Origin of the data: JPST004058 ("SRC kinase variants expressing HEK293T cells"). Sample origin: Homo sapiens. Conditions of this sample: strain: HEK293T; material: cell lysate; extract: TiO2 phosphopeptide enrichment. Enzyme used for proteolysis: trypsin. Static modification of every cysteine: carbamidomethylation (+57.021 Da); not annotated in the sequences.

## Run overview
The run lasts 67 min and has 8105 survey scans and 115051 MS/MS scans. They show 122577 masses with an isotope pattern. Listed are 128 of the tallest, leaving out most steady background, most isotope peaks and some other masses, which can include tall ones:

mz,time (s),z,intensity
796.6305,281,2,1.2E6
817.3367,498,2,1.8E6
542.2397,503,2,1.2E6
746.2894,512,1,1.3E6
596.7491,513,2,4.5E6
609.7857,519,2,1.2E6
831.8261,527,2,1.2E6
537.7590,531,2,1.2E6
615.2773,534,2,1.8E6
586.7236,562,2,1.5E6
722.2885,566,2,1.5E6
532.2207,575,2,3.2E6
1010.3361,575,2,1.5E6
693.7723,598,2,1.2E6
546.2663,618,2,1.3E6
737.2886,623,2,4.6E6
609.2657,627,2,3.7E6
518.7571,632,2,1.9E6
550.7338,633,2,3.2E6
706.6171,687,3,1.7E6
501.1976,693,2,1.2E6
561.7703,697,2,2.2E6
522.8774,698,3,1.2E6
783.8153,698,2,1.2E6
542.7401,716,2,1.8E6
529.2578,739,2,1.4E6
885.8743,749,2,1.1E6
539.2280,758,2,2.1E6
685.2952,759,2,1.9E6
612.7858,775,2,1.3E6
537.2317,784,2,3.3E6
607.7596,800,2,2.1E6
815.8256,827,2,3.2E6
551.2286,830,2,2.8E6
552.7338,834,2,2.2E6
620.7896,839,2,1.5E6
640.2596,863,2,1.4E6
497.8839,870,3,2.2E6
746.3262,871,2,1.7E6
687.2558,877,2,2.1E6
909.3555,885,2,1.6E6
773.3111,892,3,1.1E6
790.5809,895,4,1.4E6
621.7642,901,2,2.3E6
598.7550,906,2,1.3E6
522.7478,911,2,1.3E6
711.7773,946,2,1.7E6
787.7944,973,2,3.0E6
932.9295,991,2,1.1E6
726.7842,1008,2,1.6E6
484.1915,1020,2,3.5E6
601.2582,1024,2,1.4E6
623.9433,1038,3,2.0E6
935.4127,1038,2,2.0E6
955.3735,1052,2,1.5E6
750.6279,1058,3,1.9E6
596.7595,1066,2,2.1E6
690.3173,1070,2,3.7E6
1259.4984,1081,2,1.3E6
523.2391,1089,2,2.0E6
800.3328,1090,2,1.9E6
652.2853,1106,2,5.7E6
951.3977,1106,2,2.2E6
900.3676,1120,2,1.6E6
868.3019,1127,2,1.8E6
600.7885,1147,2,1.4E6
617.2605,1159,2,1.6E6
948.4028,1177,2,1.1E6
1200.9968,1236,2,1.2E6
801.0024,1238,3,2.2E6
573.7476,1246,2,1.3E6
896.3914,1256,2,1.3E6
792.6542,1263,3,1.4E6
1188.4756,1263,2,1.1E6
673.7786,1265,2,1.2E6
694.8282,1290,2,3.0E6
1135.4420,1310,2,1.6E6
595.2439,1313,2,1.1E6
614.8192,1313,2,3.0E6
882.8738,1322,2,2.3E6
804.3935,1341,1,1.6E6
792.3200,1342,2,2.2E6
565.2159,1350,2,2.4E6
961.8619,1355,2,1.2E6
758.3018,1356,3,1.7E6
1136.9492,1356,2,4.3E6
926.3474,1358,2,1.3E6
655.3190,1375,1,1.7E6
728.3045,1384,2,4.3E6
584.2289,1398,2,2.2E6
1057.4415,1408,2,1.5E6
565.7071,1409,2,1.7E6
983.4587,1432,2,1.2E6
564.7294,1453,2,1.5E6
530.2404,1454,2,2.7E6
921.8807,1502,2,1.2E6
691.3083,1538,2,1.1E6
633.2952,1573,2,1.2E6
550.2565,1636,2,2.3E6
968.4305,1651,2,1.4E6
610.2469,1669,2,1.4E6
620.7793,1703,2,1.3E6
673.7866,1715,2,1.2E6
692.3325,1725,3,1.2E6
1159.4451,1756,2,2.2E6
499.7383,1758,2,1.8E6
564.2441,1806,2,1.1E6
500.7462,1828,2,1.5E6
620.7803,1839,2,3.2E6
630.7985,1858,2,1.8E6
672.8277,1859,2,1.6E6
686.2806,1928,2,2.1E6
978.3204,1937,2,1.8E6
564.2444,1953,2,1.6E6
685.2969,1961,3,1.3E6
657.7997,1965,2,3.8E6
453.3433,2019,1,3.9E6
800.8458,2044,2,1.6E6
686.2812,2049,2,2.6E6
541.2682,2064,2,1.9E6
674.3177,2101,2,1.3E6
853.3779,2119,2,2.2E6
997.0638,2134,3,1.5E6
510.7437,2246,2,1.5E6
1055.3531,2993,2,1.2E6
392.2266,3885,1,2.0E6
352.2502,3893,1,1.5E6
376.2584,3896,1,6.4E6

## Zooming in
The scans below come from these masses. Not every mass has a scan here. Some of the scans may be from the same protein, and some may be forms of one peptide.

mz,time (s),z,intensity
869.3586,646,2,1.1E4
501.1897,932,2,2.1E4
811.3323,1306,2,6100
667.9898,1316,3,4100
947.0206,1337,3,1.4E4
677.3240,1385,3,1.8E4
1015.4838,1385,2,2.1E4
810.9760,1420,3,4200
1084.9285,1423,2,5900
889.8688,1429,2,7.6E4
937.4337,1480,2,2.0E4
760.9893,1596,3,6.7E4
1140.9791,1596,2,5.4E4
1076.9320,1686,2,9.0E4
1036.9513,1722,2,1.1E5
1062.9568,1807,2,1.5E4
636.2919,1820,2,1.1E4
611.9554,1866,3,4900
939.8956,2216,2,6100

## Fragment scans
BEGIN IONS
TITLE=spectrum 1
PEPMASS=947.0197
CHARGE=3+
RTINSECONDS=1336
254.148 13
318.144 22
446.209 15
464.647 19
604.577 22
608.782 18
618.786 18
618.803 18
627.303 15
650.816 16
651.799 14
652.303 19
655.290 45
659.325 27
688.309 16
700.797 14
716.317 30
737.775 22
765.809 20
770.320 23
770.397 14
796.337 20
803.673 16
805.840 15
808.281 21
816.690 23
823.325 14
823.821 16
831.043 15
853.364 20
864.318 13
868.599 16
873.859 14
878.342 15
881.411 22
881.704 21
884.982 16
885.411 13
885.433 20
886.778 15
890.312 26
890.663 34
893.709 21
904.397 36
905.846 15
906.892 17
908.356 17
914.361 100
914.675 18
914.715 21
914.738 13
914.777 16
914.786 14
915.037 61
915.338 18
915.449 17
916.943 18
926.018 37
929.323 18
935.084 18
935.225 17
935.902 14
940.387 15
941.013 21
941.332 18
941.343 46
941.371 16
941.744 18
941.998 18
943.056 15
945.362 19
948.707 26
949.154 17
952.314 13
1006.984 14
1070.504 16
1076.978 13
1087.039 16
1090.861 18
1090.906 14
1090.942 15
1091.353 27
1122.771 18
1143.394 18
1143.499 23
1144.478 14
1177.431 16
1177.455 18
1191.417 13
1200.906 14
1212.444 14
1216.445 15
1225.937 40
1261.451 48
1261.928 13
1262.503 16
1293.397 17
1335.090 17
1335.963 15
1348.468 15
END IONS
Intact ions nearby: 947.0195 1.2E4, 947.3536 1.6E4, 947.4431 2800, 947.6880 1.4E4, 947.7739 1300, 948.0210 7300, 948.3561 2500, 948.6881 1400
Fragment annotation: 655.290 -> y5, 770.320 -> y6 +D, 1090.861 -> y17(2+), 1225.937 -> y20(2+) +GGR, 1261.451 -> y21(2+) +A, 890.312 -> y22(3+) +M[Oxidation], 318.144 -> b3 +GLM[Oxidation], 446.209 -> b5 +AG, 659.325 -> b7 +GR, 885.433 -> b9 +PE, 1070.504 -> b11 +GQ, 700.797 -> b13(2+) +YS[Phospho], 1143.394 -> b20(2+), 1200.906 -> b21(2+) +D, 853.364 -> y7-H3PO4, 1212.444 -> y10-H3PO4, 1293.397 -> y10-NH3, 254.148 -> b3-CH4SO, 608.782 -> b12-NH3(2+), 651.799 -> b13-H3PO4(2+), 716.317 -> b14-H3PO4(2+), 878.342 -> b16-H2O(2+), 1216.445 -> b22-H3PO4(2+), 914.361 -> prec-H3PO4(3+), 941.013 -> prec-H2O(3+), 941.343 -> prec-NH3(3+), 652.303 -> b13-H3PO4(2+) M+1, 1091.353 -> y17(2+) M+1
Putative peptide: GLM[Oxidation]AGGRPEGQYS[Phospho]EDEDT[Phospho]DTDEYK [weak, 45%]; GLM[Oxidation]AGGRPEGQY[Phospho]SEDEDT[Phospho]DTDEYK [weak, 40%]; GLM[Oxidation]AGGRPEGQY[Phospho]S[Phospho]EDEDTDTDEYK [very weak, 10%]
Localization is not certain.
Protein: Chaperone Ric-8A (RIC8A, Q9NPQ8)

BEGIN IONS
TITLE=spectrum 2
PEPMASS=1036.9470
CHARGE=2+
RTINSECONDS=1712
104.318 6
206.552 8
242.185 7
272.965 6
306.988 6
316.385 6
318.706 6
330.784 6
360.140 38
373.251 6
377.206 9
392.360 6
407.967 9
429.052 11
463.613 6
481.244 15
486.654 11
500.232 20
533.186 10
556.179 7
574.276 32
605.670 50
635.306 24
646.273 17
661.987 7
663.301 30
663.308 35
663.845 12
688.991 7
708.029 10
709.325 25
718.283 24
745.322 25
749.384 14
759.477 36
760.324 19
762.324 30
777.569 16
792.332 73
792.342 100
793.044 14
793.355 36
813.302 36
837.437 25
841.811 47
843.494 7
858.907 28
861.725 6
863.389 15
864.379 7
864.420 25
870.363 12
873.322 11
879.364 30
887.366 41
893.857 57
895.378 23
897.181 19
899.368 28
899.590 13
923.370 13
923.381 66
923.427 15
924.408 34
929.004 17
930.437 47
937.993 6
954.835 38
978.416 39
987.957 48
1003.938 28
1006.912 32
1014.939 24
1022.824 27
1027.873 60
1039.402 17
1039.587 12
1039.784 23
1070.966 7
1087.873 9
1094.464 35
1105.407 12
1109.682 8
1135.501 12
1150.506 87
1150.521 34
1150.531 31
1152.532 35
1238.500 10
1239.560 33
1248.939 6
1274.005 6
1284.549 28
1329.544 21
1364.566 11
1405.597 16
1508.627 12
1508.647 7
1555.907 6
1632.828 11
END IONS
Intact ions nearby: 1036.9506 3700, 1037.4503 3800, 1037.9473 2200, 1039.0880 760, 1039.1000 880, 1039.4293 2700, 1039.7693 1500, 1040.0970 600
Fragment annotation: 709.325 -> y6, 924.408 -> y9 +SGA, 1150.506 -> y11 +PE, 663.301 -> b5, 792.342 -> b6 +E, 923.381 -> b7 +M, 1364.566 -> b12, 1508.627 -> b14 +GS, 646.273 -> b5-NH3, 635.306 -> a5
Putative peptide: IYQEEEMPESGAGSEFNR [strong, 90%]
Protein: General transcription factor IIF subunit 1 (GTF2F1, P35269)

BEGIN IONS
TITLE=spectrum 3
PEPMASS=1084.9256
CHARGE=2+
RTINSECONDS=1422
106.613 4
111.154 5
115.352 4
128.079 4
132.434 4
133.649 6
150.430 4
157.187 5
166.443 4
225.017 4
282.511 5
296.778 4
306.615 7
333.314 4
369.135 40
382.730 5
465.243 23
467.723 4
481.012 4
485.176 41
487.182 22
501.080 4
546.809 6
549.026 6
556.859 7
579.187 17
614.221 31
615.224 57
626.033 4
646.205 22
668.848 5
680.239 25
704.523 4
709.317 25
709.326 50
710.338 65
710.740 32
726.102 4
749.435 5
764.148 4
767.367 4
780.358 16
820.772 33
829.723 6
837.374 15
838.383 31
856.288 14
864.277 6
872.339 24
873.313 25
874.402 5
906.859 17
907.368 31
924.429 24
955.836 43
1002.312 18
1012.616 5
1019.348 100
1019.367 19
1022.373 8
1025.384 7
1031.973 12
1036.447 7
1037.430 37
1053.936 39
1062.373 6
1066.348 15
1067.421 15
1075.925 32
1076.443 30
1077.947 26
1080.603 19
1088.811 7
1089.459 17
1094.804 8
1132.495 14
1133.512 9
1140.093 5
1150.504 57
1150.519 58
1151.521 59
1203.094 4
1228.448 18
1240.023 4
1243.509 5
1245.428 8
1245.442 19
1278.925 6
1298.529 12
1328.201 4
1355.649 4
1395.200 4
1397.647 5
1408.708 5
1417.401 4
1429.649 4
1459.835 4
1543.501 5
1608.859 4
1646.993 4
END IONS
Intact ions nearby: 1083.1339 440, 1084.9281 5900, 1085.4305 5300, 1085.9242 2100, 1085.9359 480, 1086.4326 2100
Compared with scan 2, the neutral mass is about 95.96 Da heavier. The peaks in common include that scan's y6, y9 and y11. Moved by the same mass: that scan's b7 to 1019.348.
Fragment annotation: 709.326 -> y6, 780.358 -> y7 +A, 837.374 -> y8 +G, 924.429 -> y9 +S, 1150.519 -> y11 +PE, 906.859 -> y16(2+), 485.176 -> b3 +IY[Phospho]Q, 614.221 -> b4 +E, 1019.348 -> b7 +EEM[Oxidation], 1245.442 -> b9 +PE, 1036.447 -> y10-NH3, 1132.495 -> y11-H2O, 1019.367 -> y17-H2O(2+), 1002.312 -> b7-NH3, 1075.925 -> prec-H2O(2+), 907.368 -> y16(2+) M+1, 1151.521 -> y11 M+1
Putative peptide: IY[Phospho]QEEEM[Oxidation]PESGAGSEFNR [strong, 90%]
Protein: General transcription factor IIF subunit 1 (GTF2F1, P35269)

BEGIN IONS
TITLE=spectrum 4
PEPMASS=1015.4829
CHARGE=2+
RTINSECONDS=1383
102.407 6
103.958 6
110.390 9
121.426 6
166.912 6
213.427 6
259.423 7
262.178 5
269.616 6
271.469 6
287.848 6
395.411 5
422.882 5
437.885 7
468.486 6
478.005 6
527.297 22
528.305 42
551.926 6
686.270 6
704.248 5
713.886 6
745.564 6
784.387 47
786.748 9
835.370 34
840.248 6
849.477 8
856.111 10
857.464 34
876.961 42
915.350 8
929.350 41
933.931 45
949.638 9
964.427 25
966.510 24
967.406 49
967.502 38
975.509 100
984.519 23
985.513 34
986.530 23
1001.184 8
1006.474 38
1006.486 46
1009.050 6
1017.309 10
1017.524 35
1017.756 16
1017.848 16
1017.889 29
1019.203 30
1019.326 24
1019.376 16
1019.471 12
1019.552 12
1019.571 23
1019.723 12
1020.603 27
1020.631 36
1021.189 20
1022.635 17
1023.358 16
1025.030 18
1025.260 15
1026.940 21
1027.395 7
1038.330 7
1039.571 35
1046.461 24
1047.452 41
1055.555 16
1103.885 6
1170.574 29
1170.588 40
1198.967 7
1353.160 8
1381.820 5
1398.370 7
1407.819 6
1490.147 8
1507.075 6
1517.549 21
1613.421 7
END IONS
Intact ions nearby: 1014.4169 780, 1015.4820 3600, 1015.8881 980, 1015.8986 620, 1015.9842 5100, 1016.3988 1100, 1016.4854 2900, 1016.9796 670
Fragment annotation: 1046.461 -> y8, 527.297 -> b5, 984.519 -> b9, 1055.555 -> b10 +A, 1170.574 -> b11 +D, 835.370 -> b14(2+) +Y[Phospho]QQ, 933.931 -> b16-NH3(2+), 1006.486 -> prec-H2O(2+)
Putative peptide: RVEAAQETVADY[Phospho]QQTIK [strong, 90%]
Protein: Dynactin subunit 1 (DCTN1, Q14203)

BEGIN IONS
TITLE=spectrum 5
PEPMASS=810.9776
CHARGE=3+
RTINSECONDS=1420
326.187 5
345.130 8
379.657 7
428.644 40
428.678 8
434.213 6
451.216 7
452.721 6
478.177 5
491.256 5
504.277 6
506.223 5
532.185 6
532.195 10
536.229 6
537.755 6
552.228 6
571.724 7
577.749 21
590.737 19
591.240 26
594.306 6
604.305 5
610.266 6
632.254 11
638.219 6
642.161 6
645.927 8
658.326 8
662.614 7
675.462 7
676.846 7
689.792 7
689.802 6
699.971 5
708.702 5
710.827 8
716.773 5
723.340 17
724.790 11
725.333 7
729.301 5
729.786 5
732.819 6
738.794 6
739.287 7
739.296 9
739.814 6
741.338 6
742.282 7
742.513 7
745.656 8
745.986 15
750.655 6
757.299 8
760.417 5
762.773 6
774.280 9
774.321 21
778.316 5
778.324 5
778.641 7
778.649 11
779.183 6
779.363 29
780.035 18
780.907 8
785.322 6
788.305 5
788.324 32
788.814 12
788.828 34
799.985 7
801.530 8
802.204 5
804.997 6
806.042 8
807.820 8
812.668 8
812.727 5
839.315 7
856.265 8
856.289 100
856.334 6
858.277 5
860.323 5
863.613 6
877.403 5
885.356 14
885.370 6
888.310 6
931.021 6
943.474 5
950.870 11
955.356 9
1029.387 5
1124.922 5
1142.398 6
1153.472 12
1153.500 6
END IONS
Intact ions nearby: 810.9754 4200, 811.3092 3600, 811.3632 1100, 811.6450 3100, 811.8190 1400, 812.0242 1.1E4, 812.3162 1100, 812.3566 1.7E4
Fragment annotation: 856.289 -> y6, 428.644 -> y6(2+), 955.356 -> y7 +V, 478.177 -> y7(2+), 590.737 -> y9(2+) +PQ, 716.773 -> y11(2+) +AT[Phospho], 532.195 -> b4, 757.299 -> b6 +PQ, 885.356 -> b7 +Q, 738.794 -> b13(2+), 788.324 -> b14(2+) +V, 379.657 -> y6-H3PO4(2+), 632.254 -> y10-H3PO4(2+), 724.790 -> y13-H3PO4(2+), 788.828 -> y14-H3PO4(2+), 434.213 -> b4-H3PO4, 739.296 -> b6-H2O, 451.216 -> b9-H3PO4(2+), 1153.472 -> b11-H3PO4, 689.802 -> b13-H3PO4(2+), 729.786 -> b13-H2O(2+), 778.316 -> prec-H3PO4(3+), 591.240 -> y9(2+) M+1, 778.649 -> prec-H3PO4(3+) M+1
Putative peptide: NHLS[Phospho]PQQGGAT[Phospho]PQVPS[Phospho]PCCR [moderate, 70%]
Protein: Sentrin-specific protease 3 (SENP3, Q9H4L4), if the peptide is right

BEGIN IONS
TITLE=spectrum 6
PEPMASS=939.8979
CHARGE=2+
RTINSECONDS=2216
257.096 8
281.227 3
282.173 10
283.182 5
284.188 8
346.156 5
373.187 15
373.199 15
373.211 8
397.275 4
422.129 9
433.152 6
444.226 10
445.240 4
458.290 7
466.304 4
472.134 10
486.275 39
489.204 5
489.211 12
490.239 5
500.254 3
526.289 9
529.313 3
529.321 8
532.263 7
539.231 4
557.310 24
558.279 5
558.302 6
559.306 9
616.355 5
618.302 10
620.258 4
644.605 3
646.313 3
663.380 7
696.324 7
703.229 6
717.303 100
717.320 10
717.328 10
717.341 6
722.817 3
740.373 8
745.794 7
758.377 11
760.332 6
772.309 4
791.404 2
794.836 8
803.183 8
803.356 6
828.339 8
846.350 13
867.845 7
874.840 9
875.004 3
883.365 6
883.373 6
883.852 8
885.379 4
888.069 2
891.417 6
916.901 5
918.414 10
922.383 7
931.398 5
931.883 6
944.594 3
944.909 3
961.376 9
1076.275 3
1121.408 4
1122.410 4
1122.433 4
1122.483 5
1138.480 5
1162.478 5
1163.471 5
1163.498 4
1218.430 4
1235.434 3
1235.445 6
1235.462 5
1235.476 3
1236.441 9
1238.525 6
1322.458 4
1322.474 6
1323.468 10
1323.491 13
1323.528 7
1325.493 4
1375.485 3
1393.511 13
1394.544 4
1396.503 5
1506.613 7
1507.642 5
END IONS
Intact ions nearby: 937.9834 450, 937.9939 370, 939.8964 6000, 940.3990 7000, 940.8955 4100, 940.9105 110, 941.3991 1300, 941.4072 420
Fragment annotation: 489.211 -> y3 +Y[Phospho]VK, 620.258 -> y4 +M, 717.303 -> y5 +P, 846.350 -> y6 +E, 961.376 -> y7 +D, 1121.408 -> y8 +C, 1235.445 -> y9 +N, 1322.474 -> y10 +S, 1393.511 -> y11 +A, 1506.613 -> y12 +L, 883.365 -> y14(2+) +CV, 373.187 -> b3 +LCV, 486.275 -> b4 +L, 557.310 -> b5 +A, 758.377 -> b7 +SN, 918.414 -> b8 +C, 1162.478 -> b10 +DE, 828.339 -> y6-H2O, 1218.430 -> y9-NH3, 1375.485 -> y11-H2O, 794.836 -> y13-NH3(2+), 874.840 -> y14-NH3(2+), 740.373 -> b7-H2O, 529.313 -> a5, 931.398 -> prec-NH3(2+), 433.152 -> internal-ASNC, 444.226 -> internal-CVLA, 1122.410 -> y8 M+1, 1163.471 -> b10 M+1
Putative peptide: LCVLASNCDEPMY[Phospho]VK [very strong, 99%]
Protein: Small ribosomal subunit protein eS12 (RPS12, P25398)

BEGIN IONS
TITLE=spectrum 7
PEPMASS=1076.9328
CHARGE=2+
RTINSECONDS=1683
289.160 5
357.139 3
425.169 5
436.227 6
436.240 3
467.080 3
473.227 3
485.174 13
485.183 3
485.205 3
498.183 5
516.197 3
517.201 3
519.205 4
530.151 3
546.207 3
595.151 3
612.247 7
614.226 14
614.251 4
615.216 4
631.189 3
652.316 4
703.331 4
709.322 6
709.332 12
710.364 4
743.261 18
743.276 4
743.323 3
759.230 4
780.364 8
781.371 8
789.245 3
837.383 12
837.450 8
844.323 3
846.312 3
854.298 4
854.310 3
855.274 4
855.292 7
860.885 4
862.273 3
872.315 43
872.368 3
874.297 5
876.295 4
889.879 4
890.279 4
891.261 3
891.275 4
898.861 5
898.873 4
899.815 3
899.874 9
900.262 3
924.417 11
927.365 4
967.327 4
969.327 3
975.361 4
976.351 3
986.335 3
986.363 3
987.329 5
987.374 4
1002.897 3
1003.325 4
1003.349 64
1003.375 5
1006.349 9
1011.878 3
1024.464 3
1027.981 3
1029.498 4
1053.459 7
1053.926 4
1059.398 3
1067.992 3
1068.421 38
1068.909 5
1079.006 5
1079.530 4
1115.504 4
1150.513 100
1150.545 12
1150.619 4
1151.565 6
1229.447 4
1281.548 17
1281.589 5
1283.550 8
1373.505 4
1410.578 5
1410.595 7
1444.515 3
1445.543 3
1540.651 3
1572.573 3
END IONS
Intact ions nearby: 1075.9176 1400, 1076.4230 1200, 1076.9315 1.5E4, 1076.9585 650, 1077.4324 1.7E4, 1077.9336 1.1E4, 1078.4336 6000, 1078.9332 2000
Against scan 3, this peptide measures about 15.99 Da lighter. Recurring here: that scan's b3, b4, y6, y7, y8, y9 and y11. Moved by the same mass, divided by the ion's charge: that scan's b7 to 1003.349, b9 to 1229.447, y16(2+) to 898.873.
Fragment annotation: 289.160 -> y2 +NR, 436.227 -> y3 +F, 652.316 -> y5 +SE, 709.322 -> y6 +G, 780.364 -> y7 +A, 837.383 -> y8 +G, 924.417 -> y9 +S, 1053.459 -> y10 +E, 1150.513 -> y11 +P, 1281.548 -> y12 +M, 1410.595 -> y13 +E, 898.873 -> y16(2+) +QEE, 485.183 -> b3 +IY[Phospho]Q, 614.226 -> b4 +E, 743.261 -> b5 +E, 872.315 -> b6 +E, 1003.349 -> b7 +M, 1229.447 -> b9 +PE, 1373.505 -> b11 +SG, 1444.515 -> b12 +A, 889.879 -> y16-H2O(2+), 1011.878 -> y17-NH3(2+), 854.298 -> b6-H2O, 855.274 -> b6-NH3, 986.335 -> b7-NH3, 1068.421 -> prec-NH3(2+), 516.197 -> internal-QEEE
Putative peptide: IY[Phospho]QEEEMPESGAGSEFNR [very strong, 99%]
Protein: General transcription factor IIF subunit 1 (GTF2F1, P35269)

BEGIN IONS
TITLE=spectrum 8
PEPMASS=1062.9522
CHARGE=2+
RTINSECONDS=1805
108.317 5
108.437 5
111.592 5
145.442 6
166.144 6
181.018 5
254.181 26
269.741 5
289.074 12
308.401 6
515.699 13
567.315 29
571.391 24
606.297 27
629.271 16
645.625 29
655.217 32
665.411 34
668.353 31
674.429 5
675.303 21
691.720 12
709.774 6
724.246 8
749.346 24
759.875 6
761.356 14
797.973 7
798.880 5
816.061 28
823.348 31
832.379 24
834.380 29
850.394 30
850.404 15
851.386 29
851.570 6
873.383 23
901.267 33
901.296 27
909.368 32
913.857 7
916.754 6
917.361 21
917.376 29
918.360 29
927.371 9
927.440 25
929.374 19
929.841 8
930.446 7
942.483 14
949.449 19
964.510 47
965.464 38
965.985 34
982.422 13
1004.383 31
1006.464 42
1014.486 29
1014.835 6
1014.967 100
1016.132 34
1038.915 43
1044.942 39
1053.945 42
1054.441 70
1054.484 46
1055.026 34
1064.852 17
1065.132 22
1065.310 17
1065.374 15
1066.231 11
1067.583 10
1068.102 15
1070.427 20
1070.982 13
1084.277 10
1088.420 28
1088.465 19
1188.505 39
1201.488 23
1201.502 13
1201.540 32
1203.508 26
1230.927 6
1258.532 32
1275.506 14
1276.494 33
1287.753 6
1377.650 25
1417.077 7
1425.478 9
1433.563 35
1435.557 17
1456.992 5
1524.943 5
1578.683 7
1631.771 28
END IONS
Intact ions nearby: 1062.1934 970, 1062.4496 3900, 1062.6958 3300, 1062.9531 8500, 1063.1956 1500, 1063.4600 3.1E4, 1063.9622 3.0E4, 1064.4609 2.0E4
Fragment annotation: 917.361 -> y6, 1004.383 -> y7 +S, 1275.506 -> y10 +PSS, 1433.563 -> y12 +GT, 749.346 -> b7, 850.394 -> b8 +T, 675.303 -> b6-NH3, 832.379 -> b8-H2O, 1053.945 -> prec-H2O(2+), 1054.441 -> prec-NH3(2+)
Putative peptide: ASEQIYGTPSSSPY[Phospho]ECLR [strong, 90%]
Protein: Dynactin subunit 1 (DCTN1, Q14203)

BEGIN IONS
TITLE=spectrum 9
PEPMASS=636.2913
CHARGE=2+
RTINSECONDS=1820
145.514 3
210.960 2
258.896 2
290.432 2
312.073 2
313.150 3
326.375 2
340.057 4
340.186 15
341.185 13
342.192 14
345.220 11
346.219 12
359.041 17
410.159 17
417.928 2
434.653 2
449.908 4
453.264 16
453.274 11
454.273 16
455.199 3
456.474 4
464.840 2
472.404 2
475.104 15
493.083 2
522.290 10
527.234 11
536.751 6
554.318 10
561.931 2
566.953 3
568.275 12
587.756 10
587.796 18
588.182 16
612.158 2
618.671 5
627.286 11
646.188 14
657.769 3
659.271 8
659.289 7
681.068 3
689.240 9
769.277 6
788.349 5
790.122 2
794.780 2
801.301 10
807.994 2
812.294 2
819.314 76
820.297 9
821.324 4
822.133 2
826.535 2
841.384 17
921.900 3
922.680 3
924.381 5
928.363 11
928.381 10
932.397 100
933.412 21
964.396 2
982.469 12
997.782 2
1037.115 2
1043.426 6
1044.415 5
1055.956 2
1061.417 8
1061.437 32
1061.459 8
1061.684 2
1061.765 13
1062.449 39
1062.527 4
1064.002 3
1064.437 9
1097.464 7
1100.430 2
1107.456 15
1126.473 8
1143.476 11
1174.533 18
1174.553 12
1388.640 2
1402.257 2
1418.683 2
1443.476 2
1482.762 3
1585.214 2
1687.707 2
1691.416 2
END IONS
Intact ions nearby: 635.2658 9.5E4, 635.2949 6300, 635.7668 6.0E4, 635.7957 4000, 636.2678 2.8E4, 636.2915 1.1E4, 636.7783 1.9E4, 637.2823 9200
Fragment annotation: 345.220 -> y3 +PTK, 659.271 -> y5 +Y[Phospho]A, 819.314 -> y6 +C, 410.159 -> y6(2+), 932.397 -> y7 +L, 1061.437 -> y8 +E, 1174.533 -> y9 +L, 587.756 -> y9(2+), 340.186 -> b3 +PLE, 453.274 -> b4 +L, 801.301 -> y6-H2O, 1043.426 -> y8-H2O, 1044.415 -> y8-NH3, 1107.456 -> b9-H2O, 627.286 -> prec-H2O(2+), 475.104 -> internal-CY[Phospho]A
Putative peptide: PLELCY[Phospho]APTK [very strong, 99%]
Protein: E3 ubiquitin-protein ligase RING1 (RING1, Q06587)

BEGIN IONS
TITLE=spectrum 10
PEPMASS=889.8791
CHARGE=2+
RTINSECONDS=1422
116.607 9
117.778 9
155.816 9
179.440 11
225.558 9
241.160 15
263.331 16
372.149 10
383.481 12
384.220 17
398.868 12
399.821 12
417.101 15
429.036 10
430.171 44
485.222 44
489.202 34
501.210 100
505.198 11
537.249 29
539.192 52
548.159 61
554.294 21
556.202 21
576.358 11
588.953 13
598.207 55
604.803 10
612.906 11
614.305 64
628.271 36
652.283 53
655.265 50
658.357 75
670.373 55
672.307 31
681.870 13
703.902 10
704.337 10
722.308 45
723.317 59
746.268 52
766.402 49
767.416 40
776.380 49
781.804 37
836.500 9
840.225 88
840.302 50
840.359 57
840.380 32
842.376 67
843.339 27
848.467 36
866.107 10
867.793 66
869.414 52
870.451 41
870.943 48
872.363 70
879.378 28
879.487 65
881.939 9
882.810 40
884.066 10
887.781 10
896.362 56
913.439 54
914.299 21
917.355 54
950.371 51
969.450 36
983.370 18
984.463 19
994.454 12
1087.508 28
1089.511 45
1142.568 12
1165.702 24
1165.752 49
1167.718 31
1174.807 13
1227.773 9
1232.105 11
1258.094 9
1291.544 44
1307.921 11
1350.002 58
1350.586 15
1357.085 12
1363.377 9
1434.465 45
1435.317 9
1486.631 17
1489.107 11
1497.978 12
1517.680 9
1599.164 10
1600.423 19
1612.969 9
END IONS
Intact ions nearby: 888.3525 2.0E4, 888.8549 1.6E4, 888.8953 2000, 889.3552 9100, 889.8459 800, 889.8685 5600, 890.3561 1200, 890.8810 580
Fragment annotation: 489.202 -> y3 +VY[Phospho]K, 950.371 -> y7, 1486.631 -> y12, 430.171 -> b3 +YEH, 501.210 -> b4 +A, 614.305 -> b5 +L
Putative peptide: YEHALSQCSVDVY[Phospho]K [strong, 90%]
Protein: Dynactin subunit 1 (DCTN1, Q14203)

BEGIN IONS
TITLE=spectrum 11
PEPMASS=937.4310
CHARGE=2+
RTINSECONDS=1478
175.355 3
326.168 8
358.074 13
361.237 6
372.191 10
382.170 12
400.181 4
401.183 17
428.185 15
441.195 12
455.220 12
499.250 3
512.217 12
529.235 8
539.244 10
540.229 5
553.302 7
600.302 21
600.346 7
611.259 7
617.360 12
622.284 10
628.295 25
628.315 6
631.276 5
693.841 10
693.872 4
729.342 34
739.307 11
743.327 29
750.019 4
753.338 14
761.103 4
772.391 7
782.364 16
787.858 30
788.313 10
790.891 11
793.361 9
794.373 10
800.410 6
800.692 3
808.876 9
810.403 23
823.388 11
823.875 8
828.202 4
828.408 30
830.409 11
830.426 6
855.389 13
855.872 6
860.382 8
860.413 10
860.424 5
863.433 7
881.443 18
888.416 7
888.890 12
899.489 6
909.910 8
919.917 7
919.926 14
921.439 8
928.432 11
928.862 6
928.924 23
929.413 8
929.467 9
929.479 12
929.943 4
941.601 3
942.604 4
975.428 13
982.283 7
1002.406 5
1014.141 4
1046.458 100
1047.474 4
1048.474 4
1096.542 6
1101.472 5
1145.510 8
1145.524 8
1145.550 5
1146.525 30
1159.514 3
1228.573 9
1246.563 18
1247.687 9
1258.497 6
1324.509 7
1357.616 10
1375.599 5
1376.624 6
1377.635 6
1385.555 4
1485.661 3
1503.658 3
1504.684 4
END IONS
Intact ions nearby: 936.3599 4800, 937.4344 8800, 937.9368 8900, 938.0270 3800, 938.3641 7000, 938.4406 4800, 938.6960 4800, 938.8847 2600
Fragment annotation: 617.360 -> y5, 860.382 -> y6 +Y[Phospho], 975.428 -> y7 +D, 1046.458 -> y8 +A, 1145.524 -> y9 +V, 1246.563 -> y10 +T, 1375.599 -> y11 +E, 1503.658 -> y12 +Q, 787.858 -> y13(2+) +A, 823.388 -> y14(2+) +A, 499.250 -> b5, 628.295 -> b6 +E, 729.342 -> b7 +T, 828.408 -> b8 +V, 1385.555 -> b12, 600.346 -> y5-NH3, 1228.573 -> y10-H2O, 1357.616 -> y11-H2O, 1485.661 -> y12-H2O, 743.327 -> y12-H2O(2+), 611.259 -> b6-NH3, 810.403 -> b8-H2O, 881.443 -> b9-H2O, 600.302 -> a6, 800.410 -> a8, 928.432 -> prec-H2O(2+), 928.924 -> prec-NH3(2+), 400.181 -> internal-EAAQ
Putative peptide: VEAAQETVADY[Phospho]QQTIK [very strong, 99%]
Protein: Dynactin subunit 1 (DCTN1, Q14203)

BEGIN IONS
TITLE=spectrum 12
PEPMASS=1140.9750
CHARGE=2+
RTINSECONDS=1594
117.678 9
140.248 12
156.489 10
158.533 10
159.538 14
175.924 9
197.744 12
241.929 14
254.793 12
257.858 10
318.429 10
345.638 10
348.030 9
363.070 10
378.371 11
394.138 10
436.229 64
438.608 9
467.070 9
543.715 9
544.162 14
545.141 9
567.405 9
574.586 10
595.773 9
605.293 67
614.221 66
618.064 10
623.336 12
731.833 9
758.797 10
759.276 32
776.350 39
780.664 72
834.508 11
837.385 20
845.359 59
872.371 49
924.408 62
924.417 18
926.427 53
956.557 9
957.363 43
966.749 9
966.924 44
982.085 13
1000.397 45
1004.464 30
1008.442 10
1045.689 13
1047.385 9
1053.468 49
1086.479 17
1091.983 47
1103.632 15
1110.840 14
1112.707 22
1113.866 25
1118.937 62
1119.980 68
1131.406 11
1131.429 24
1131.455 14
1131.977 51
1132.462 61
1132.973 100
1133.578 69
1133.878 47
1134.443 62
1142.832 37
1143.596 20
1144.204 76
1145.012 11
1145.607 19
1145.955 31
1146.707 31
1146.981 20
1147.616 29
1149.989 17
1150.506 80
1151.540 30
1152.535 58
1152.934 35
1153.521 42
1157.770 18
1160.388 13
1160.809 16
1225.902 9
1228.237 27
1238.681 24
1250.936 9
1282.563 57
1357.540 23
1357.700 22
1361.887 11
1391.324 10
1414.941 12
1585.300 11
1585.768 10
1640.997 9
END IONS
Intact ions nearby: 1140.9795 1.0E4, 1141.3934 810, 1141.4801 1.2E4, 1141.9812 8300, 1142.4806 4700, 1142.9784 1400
Against scan 7, the neutral mass is about 128.08 Da heavier. The peaks in common include scan 7's y3, y8, y9, y10 and y11. Moved by the same mass: scan 7's b6 to 1000.397 (b7 here), b7 to 1131.455 (b8 here), b9 to 1357.540 (b10 here).
Fragment annotation: 436.229 -> y3 +FNR, 837.385 -> y8, 924.417 -> y9 +S, 1053.468 -> y10 +E, 1150.506 -> y11 +P, 1000.397 -> b7, 1131.455 -> b8 +M, 1357.540 -> b10 +PE, 1091.983 -> prec-H3PO4(2+), 1131.977 -> prec-H2O(2+), 1132.462 -> prec-NH3(2+), 1132.973 -> prec-NH3(2+) M+1
Putative peptide: KIY[Phospho]QEEEMPESGAGSEFNR [strong, 90%]
Protein: General transcription factor IIF subunit 1 (GTF2F1, P35269)

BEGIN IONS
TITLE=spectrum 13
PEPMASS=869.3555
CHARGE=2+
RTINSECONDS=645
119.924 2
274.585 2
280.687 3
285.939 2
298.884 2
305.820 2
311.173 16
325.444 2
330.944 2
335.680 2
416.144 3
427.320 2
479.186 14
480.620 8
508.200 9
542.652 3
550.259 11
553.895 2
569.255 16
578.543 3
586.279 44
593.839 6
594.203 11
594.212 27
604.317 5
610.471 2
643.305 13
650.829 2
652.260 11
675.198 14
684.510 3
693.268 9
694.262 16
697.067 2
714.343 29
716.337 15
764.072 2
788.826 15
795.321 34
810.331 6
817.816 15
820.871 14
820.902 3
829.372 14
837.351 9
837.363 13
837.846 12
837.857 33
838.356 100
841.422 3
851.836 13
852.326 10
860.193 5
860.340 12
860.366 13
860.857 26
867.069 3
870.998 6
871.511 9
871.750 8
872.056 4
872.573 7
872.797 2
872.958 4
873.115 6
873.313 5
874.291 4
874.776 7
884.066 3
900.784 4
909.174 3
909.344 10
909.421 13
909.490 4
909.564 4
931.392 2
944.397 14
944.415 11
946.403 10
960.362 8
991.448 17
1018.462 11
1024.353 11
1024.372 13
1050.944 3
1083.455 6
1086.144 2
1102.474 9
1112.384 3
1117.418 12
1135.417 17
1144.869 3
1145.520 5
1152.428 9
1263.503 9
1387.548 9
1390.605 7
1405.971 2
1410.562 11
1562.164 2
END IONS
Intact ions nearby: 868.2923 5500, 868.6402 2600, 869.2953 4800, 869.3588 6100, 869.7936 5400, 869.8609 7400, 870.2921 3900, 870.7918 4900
Fragment annotation: 594.203 -> y4, 693.268 -> y5 +V, 909.344 -> y7 +DT, 1024.372 -> y8 +D, 1152.428 -> y9 +Q, 586.279 -> b5, 714.343 -> b6 +Q, 829.372 -> b7 +D, 944.397 -> b8 +D, 1387.548 -> b11 +TVY[Phospho], 311.173 -> b3-H2O, 569.255 -> b5-NH3, 837.363 -> prec-CH4SO(2+)
Putative peptide: AKEEQQDDTVY[Phospho]M[Oxidation]GK [very strong, 99%]
Protein: Dynactin subunit 1 (DCTN1, Q14203)

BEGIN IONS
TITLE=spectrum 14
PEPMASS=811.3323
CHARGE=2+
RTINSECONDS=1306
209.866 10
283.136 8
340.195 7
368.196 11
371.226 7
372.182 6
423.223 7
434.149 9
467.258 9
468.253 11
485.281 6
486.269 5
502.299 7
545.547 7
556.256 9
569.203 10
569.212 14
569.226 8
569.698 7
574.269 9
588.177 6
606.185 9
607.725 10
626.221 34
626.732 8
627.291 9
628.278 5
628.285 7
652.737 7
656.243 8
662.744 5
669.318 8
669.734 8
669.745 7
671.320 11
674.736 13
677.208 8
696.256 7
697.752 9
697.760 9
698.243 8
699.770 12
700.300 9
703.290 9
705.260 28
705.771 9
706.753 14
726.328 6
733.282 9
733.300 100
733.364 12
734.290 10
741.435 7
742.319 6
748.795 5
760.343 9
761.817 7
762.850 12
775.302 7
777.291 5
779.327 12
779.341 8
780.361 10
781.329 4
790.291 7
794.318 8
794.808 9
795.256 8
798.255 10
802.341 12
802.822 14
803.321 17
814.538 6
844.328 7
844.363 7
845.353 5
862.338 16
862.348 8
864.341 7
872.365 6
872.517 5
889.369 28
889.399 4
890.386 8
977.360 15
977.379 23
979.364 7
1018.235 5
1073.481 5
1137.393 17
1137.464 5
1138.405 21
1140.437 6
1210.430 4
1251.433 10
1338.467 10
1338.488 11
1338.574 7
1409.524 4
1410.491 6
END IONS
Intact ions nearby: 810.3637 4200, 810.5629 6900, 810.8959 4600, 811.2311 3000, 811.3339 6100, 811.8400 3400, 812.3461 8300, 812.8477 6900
Fragment annotation: 733.300 -> y5, 862.338 -> y6 +E, 977.360 -> y7 +D, 1137.393 -> y8 +C, 569.203 -> y8(2+), 1251.433 -> y9 +N, 626.221 -> y9(2+), 1338.467 -> y10 +S, 669.745 -> y10(2+), 1409.524 -> y11 +A, 705.260 -> y11(2+), 371.226 -> b4, 485.281 -> b5 +N, 760.343 -> b7 +CD, 889.369 -> b8 +E, 844.328 -> y6-H2O, 696.256 -> y11-H2O(2+), 467.258 -> b5-H2O, 468.253 -> b5-NH3, 627.291 -> b6-H2O, 628.278 -> b6-NH3, 742.319 -> b7-H2O, 802.341 -> prec-H2O(2+), 802.822 -> prec-NH3(2+), 803.321 -> prec-NH3(2+) M+1, 1138.405 -> y8 M+1
Putative peptide: VLASNCDEPM[Oxidation]Y[Phospho]VK [very strong, 99%]
Protein: Small ribosomal subunit protein eS12 (RPS12, P25398)

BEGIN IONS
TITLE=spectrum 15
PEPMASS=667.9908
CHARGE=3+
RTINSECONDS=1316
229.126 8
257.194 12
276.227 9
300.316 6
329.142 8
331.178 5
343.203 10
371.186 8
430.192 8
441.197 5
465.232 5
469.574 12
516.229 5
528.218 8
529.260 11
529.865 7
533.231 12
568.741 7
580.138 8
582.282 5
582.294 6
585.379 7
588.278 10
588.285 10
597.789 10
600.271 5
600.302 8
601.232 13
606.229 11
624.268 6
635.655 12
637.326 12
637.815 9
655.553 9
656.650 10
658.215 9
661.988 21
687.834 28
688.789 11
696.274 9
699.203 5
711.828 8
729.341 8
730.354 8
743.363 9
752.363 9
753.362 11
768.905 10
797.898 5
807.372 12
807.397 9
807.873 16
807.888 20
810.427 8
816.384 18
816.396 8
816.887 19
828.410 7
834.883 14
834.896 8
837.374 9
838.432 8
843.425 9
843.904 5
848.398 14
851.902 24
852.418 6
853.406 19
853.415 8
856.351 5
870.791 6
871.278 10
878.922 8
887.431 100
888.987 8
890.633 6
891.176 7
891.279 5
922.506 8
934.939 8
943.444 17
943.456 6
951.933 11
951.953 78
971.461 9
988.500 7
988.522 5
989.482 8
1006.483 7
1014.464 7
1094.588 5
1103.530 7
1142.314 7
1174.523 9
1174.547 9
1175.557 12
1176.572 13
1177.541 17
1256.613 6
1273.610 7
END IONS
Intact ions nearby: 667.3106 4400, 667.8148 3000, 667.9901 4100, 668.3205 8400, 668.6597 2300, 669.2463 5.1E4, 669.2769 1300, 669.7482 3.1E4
Against scan 11, the neutral mass is about 128.10 Da heavier. The peaks in common include scan 11's b7 and b8. Shifted by that mass, divided by the ion's charge: scan 11's y6 to 988.500 (y7 here), y7 to 1103.530 (y8 here), y8 to 1174.547 (y9 here), y9 to 1273.610 (y10 here), y13(2+) to 851.902 (y14(2+) here).
Fragment annotation: 988.500 -> y7, 1103.530 -> y8 +D, 1174.547 -> y9 +A, 1273.610 -> y10 +V, 687.834 -> y11(2+) +T, 752.363 -> y12(2+) +E, 816.384 -> y13(2+) +Q, 851.902 -> y14(2+) +A, 887.431 -> y15(2+) +A, 951.953 -> y16(2+) +E, 371.186 -> b4, 729.341 -> b7 +QET, 828.410 -> b8 +V, 1014.464 -> b10 +AD, 971.461 -> y7-NH3, 1256.613 -> y10-NH3, 743.363 -> y12-H2O(2+), 807.372 -> y13-H2O(2+), 807.873 -> y13-NH3(2+), 878.922 -> y15-NH3(2+), 943.444 -> y16-NH3(2+), 661.988 -> prec-H2O(3+), 430.192 -> internal-AQET, 816.887 -> y13(2+) M+1, 1175.557 -> y9 M+1
Putative peptide: VEAAQETVADY[Phospho]QQTIKK [very strong, 98%]
Protein: Dynactin subunit 1 (DCTN1, Q14203)

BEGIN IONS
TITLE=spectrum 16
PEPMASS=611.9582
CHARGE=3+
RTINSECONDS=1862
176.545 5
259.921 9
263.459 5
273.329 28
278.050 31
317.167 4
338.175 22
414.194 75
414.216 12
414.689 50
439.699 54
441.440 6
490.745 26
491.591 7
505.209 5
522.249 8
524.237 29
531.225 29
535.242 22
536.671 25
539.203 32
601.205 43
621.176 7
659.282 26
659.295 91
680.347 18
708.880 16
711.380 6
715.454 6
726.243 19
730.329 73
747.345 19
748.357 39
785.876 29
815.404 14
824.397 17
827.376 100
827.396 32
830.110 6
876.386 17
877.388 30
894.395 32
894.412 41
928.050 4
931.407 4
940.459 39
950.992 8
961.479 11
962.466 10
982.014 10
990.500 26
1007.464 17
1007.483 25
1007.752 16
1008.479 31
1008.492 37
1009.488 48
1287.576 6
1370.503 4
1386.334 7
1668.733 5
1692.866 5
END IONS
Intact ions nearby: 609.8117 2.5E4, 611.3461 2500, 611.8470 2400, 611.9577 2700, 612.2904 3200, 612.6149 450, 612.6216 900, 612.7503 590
Fragment annotation: 531.225 -> y3 +LY[Phospho]R, 659.295 -> y5 +GA, 730.329 -> y6 +A, 827.376 -> y7 +P, 414.194 -> y7(2+), 940.459 -> y8 +L, 524.237 -> b5, 894.395 -> b9, 1007.483 -> b10 +L, 747.345 -> b8-H2O, 876.386 -> b9-H2O, 1008.479 -> b10 M+1
Putative peptide: LSHEGPGSELPAGALY[Phospho]R [strong, 90%]
Protein: Dynactin subunit 1 (DCTN1, Q14203)

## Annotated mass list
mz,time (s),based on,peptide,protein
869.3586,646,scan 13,AKEEQQDDTVY[Phospho]M[Oxidation]GK,DCTN1
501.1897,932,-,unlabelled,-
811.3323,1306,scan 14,VLASNCDEPM[Oxidation]Y[Phospho]VK,RPS12
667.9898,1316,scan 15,VEAAQETVADY[Phospho]QQTIKK,DCTN1
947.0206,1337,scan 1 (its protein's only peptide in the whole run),GLM[Oxidation]AGGRPEGQYS[Phospho]EDEDT[Phospho]DTDEYK (site uncertain),RIC8A (rests on one peptide)
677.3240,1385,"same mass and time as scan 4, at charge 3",RVEAAQETVADY[Phospho]QQTIK,DCTN1
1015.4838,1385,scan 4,RVEAAQETVADY[Phospho]QQTIK,DCTN1
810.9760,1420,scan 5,NHLS[Phospho]PQQGGAT[Phospho]PQVPS[Phospho]PCCR (uncertain),"SENP3, if the peptide is right"
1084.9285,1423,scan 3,IY[Phospho]QEEEM[Oxidation]PESGAGSEFNR,GTF2F1
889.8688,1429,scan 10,YEHALSQCSVDVY[Phospho]K,DCTN1
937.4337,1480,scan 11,VEAAQETVADY[Phospho]QQTIK,DCTN1
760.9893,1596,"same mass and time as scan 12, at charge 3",KIY[Phospho]QEEEMPESGAGSEFNR,GTF2F1
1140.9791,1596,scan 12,KIY[Phospho]QEEEMPESGAGSEFNR,GTF2F1
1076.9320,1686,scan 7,IY[Phospho]QEEEMPESGAGSEFNR,GTF2F1
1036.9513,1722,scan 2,IYQEEEMPESGAGSEFNR,GTF2F1
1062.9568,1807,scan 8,ASEQIYGTPSSSPY[Phospho]ECLR,DCTN1
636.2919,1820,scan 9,PLELCY[Phospho]APTK,RING1
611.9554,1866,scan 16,LSHEGPGSELPAGALY[Phospho]R,DCTN1
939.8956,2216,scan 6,LCVLASNCDEPMY[Phospho]VK,RPS12

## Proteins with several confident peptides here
- Scans 2, 3, 7 and 12: 2 peptides of General transcription factor IIF subunit 1 (GTF2F1, P35269). These scans cover residues 55-73 of its 517 residues.
- Scans 4, 8, 10, 11, 13, 15 and 16: 7 peptides of Dynactin subunit 1 (DCTN1, Q14203). These scans cover residues 502-519, 670-683, 873-890, 1134-1150 and 1234-1247 of its 1278 residues.
- Scans 6 and 14: 2 peptides of Small ribosomal subunit protein eS12 (RPS12, P25398). These scans cover residues 49-63 of its 132 residues.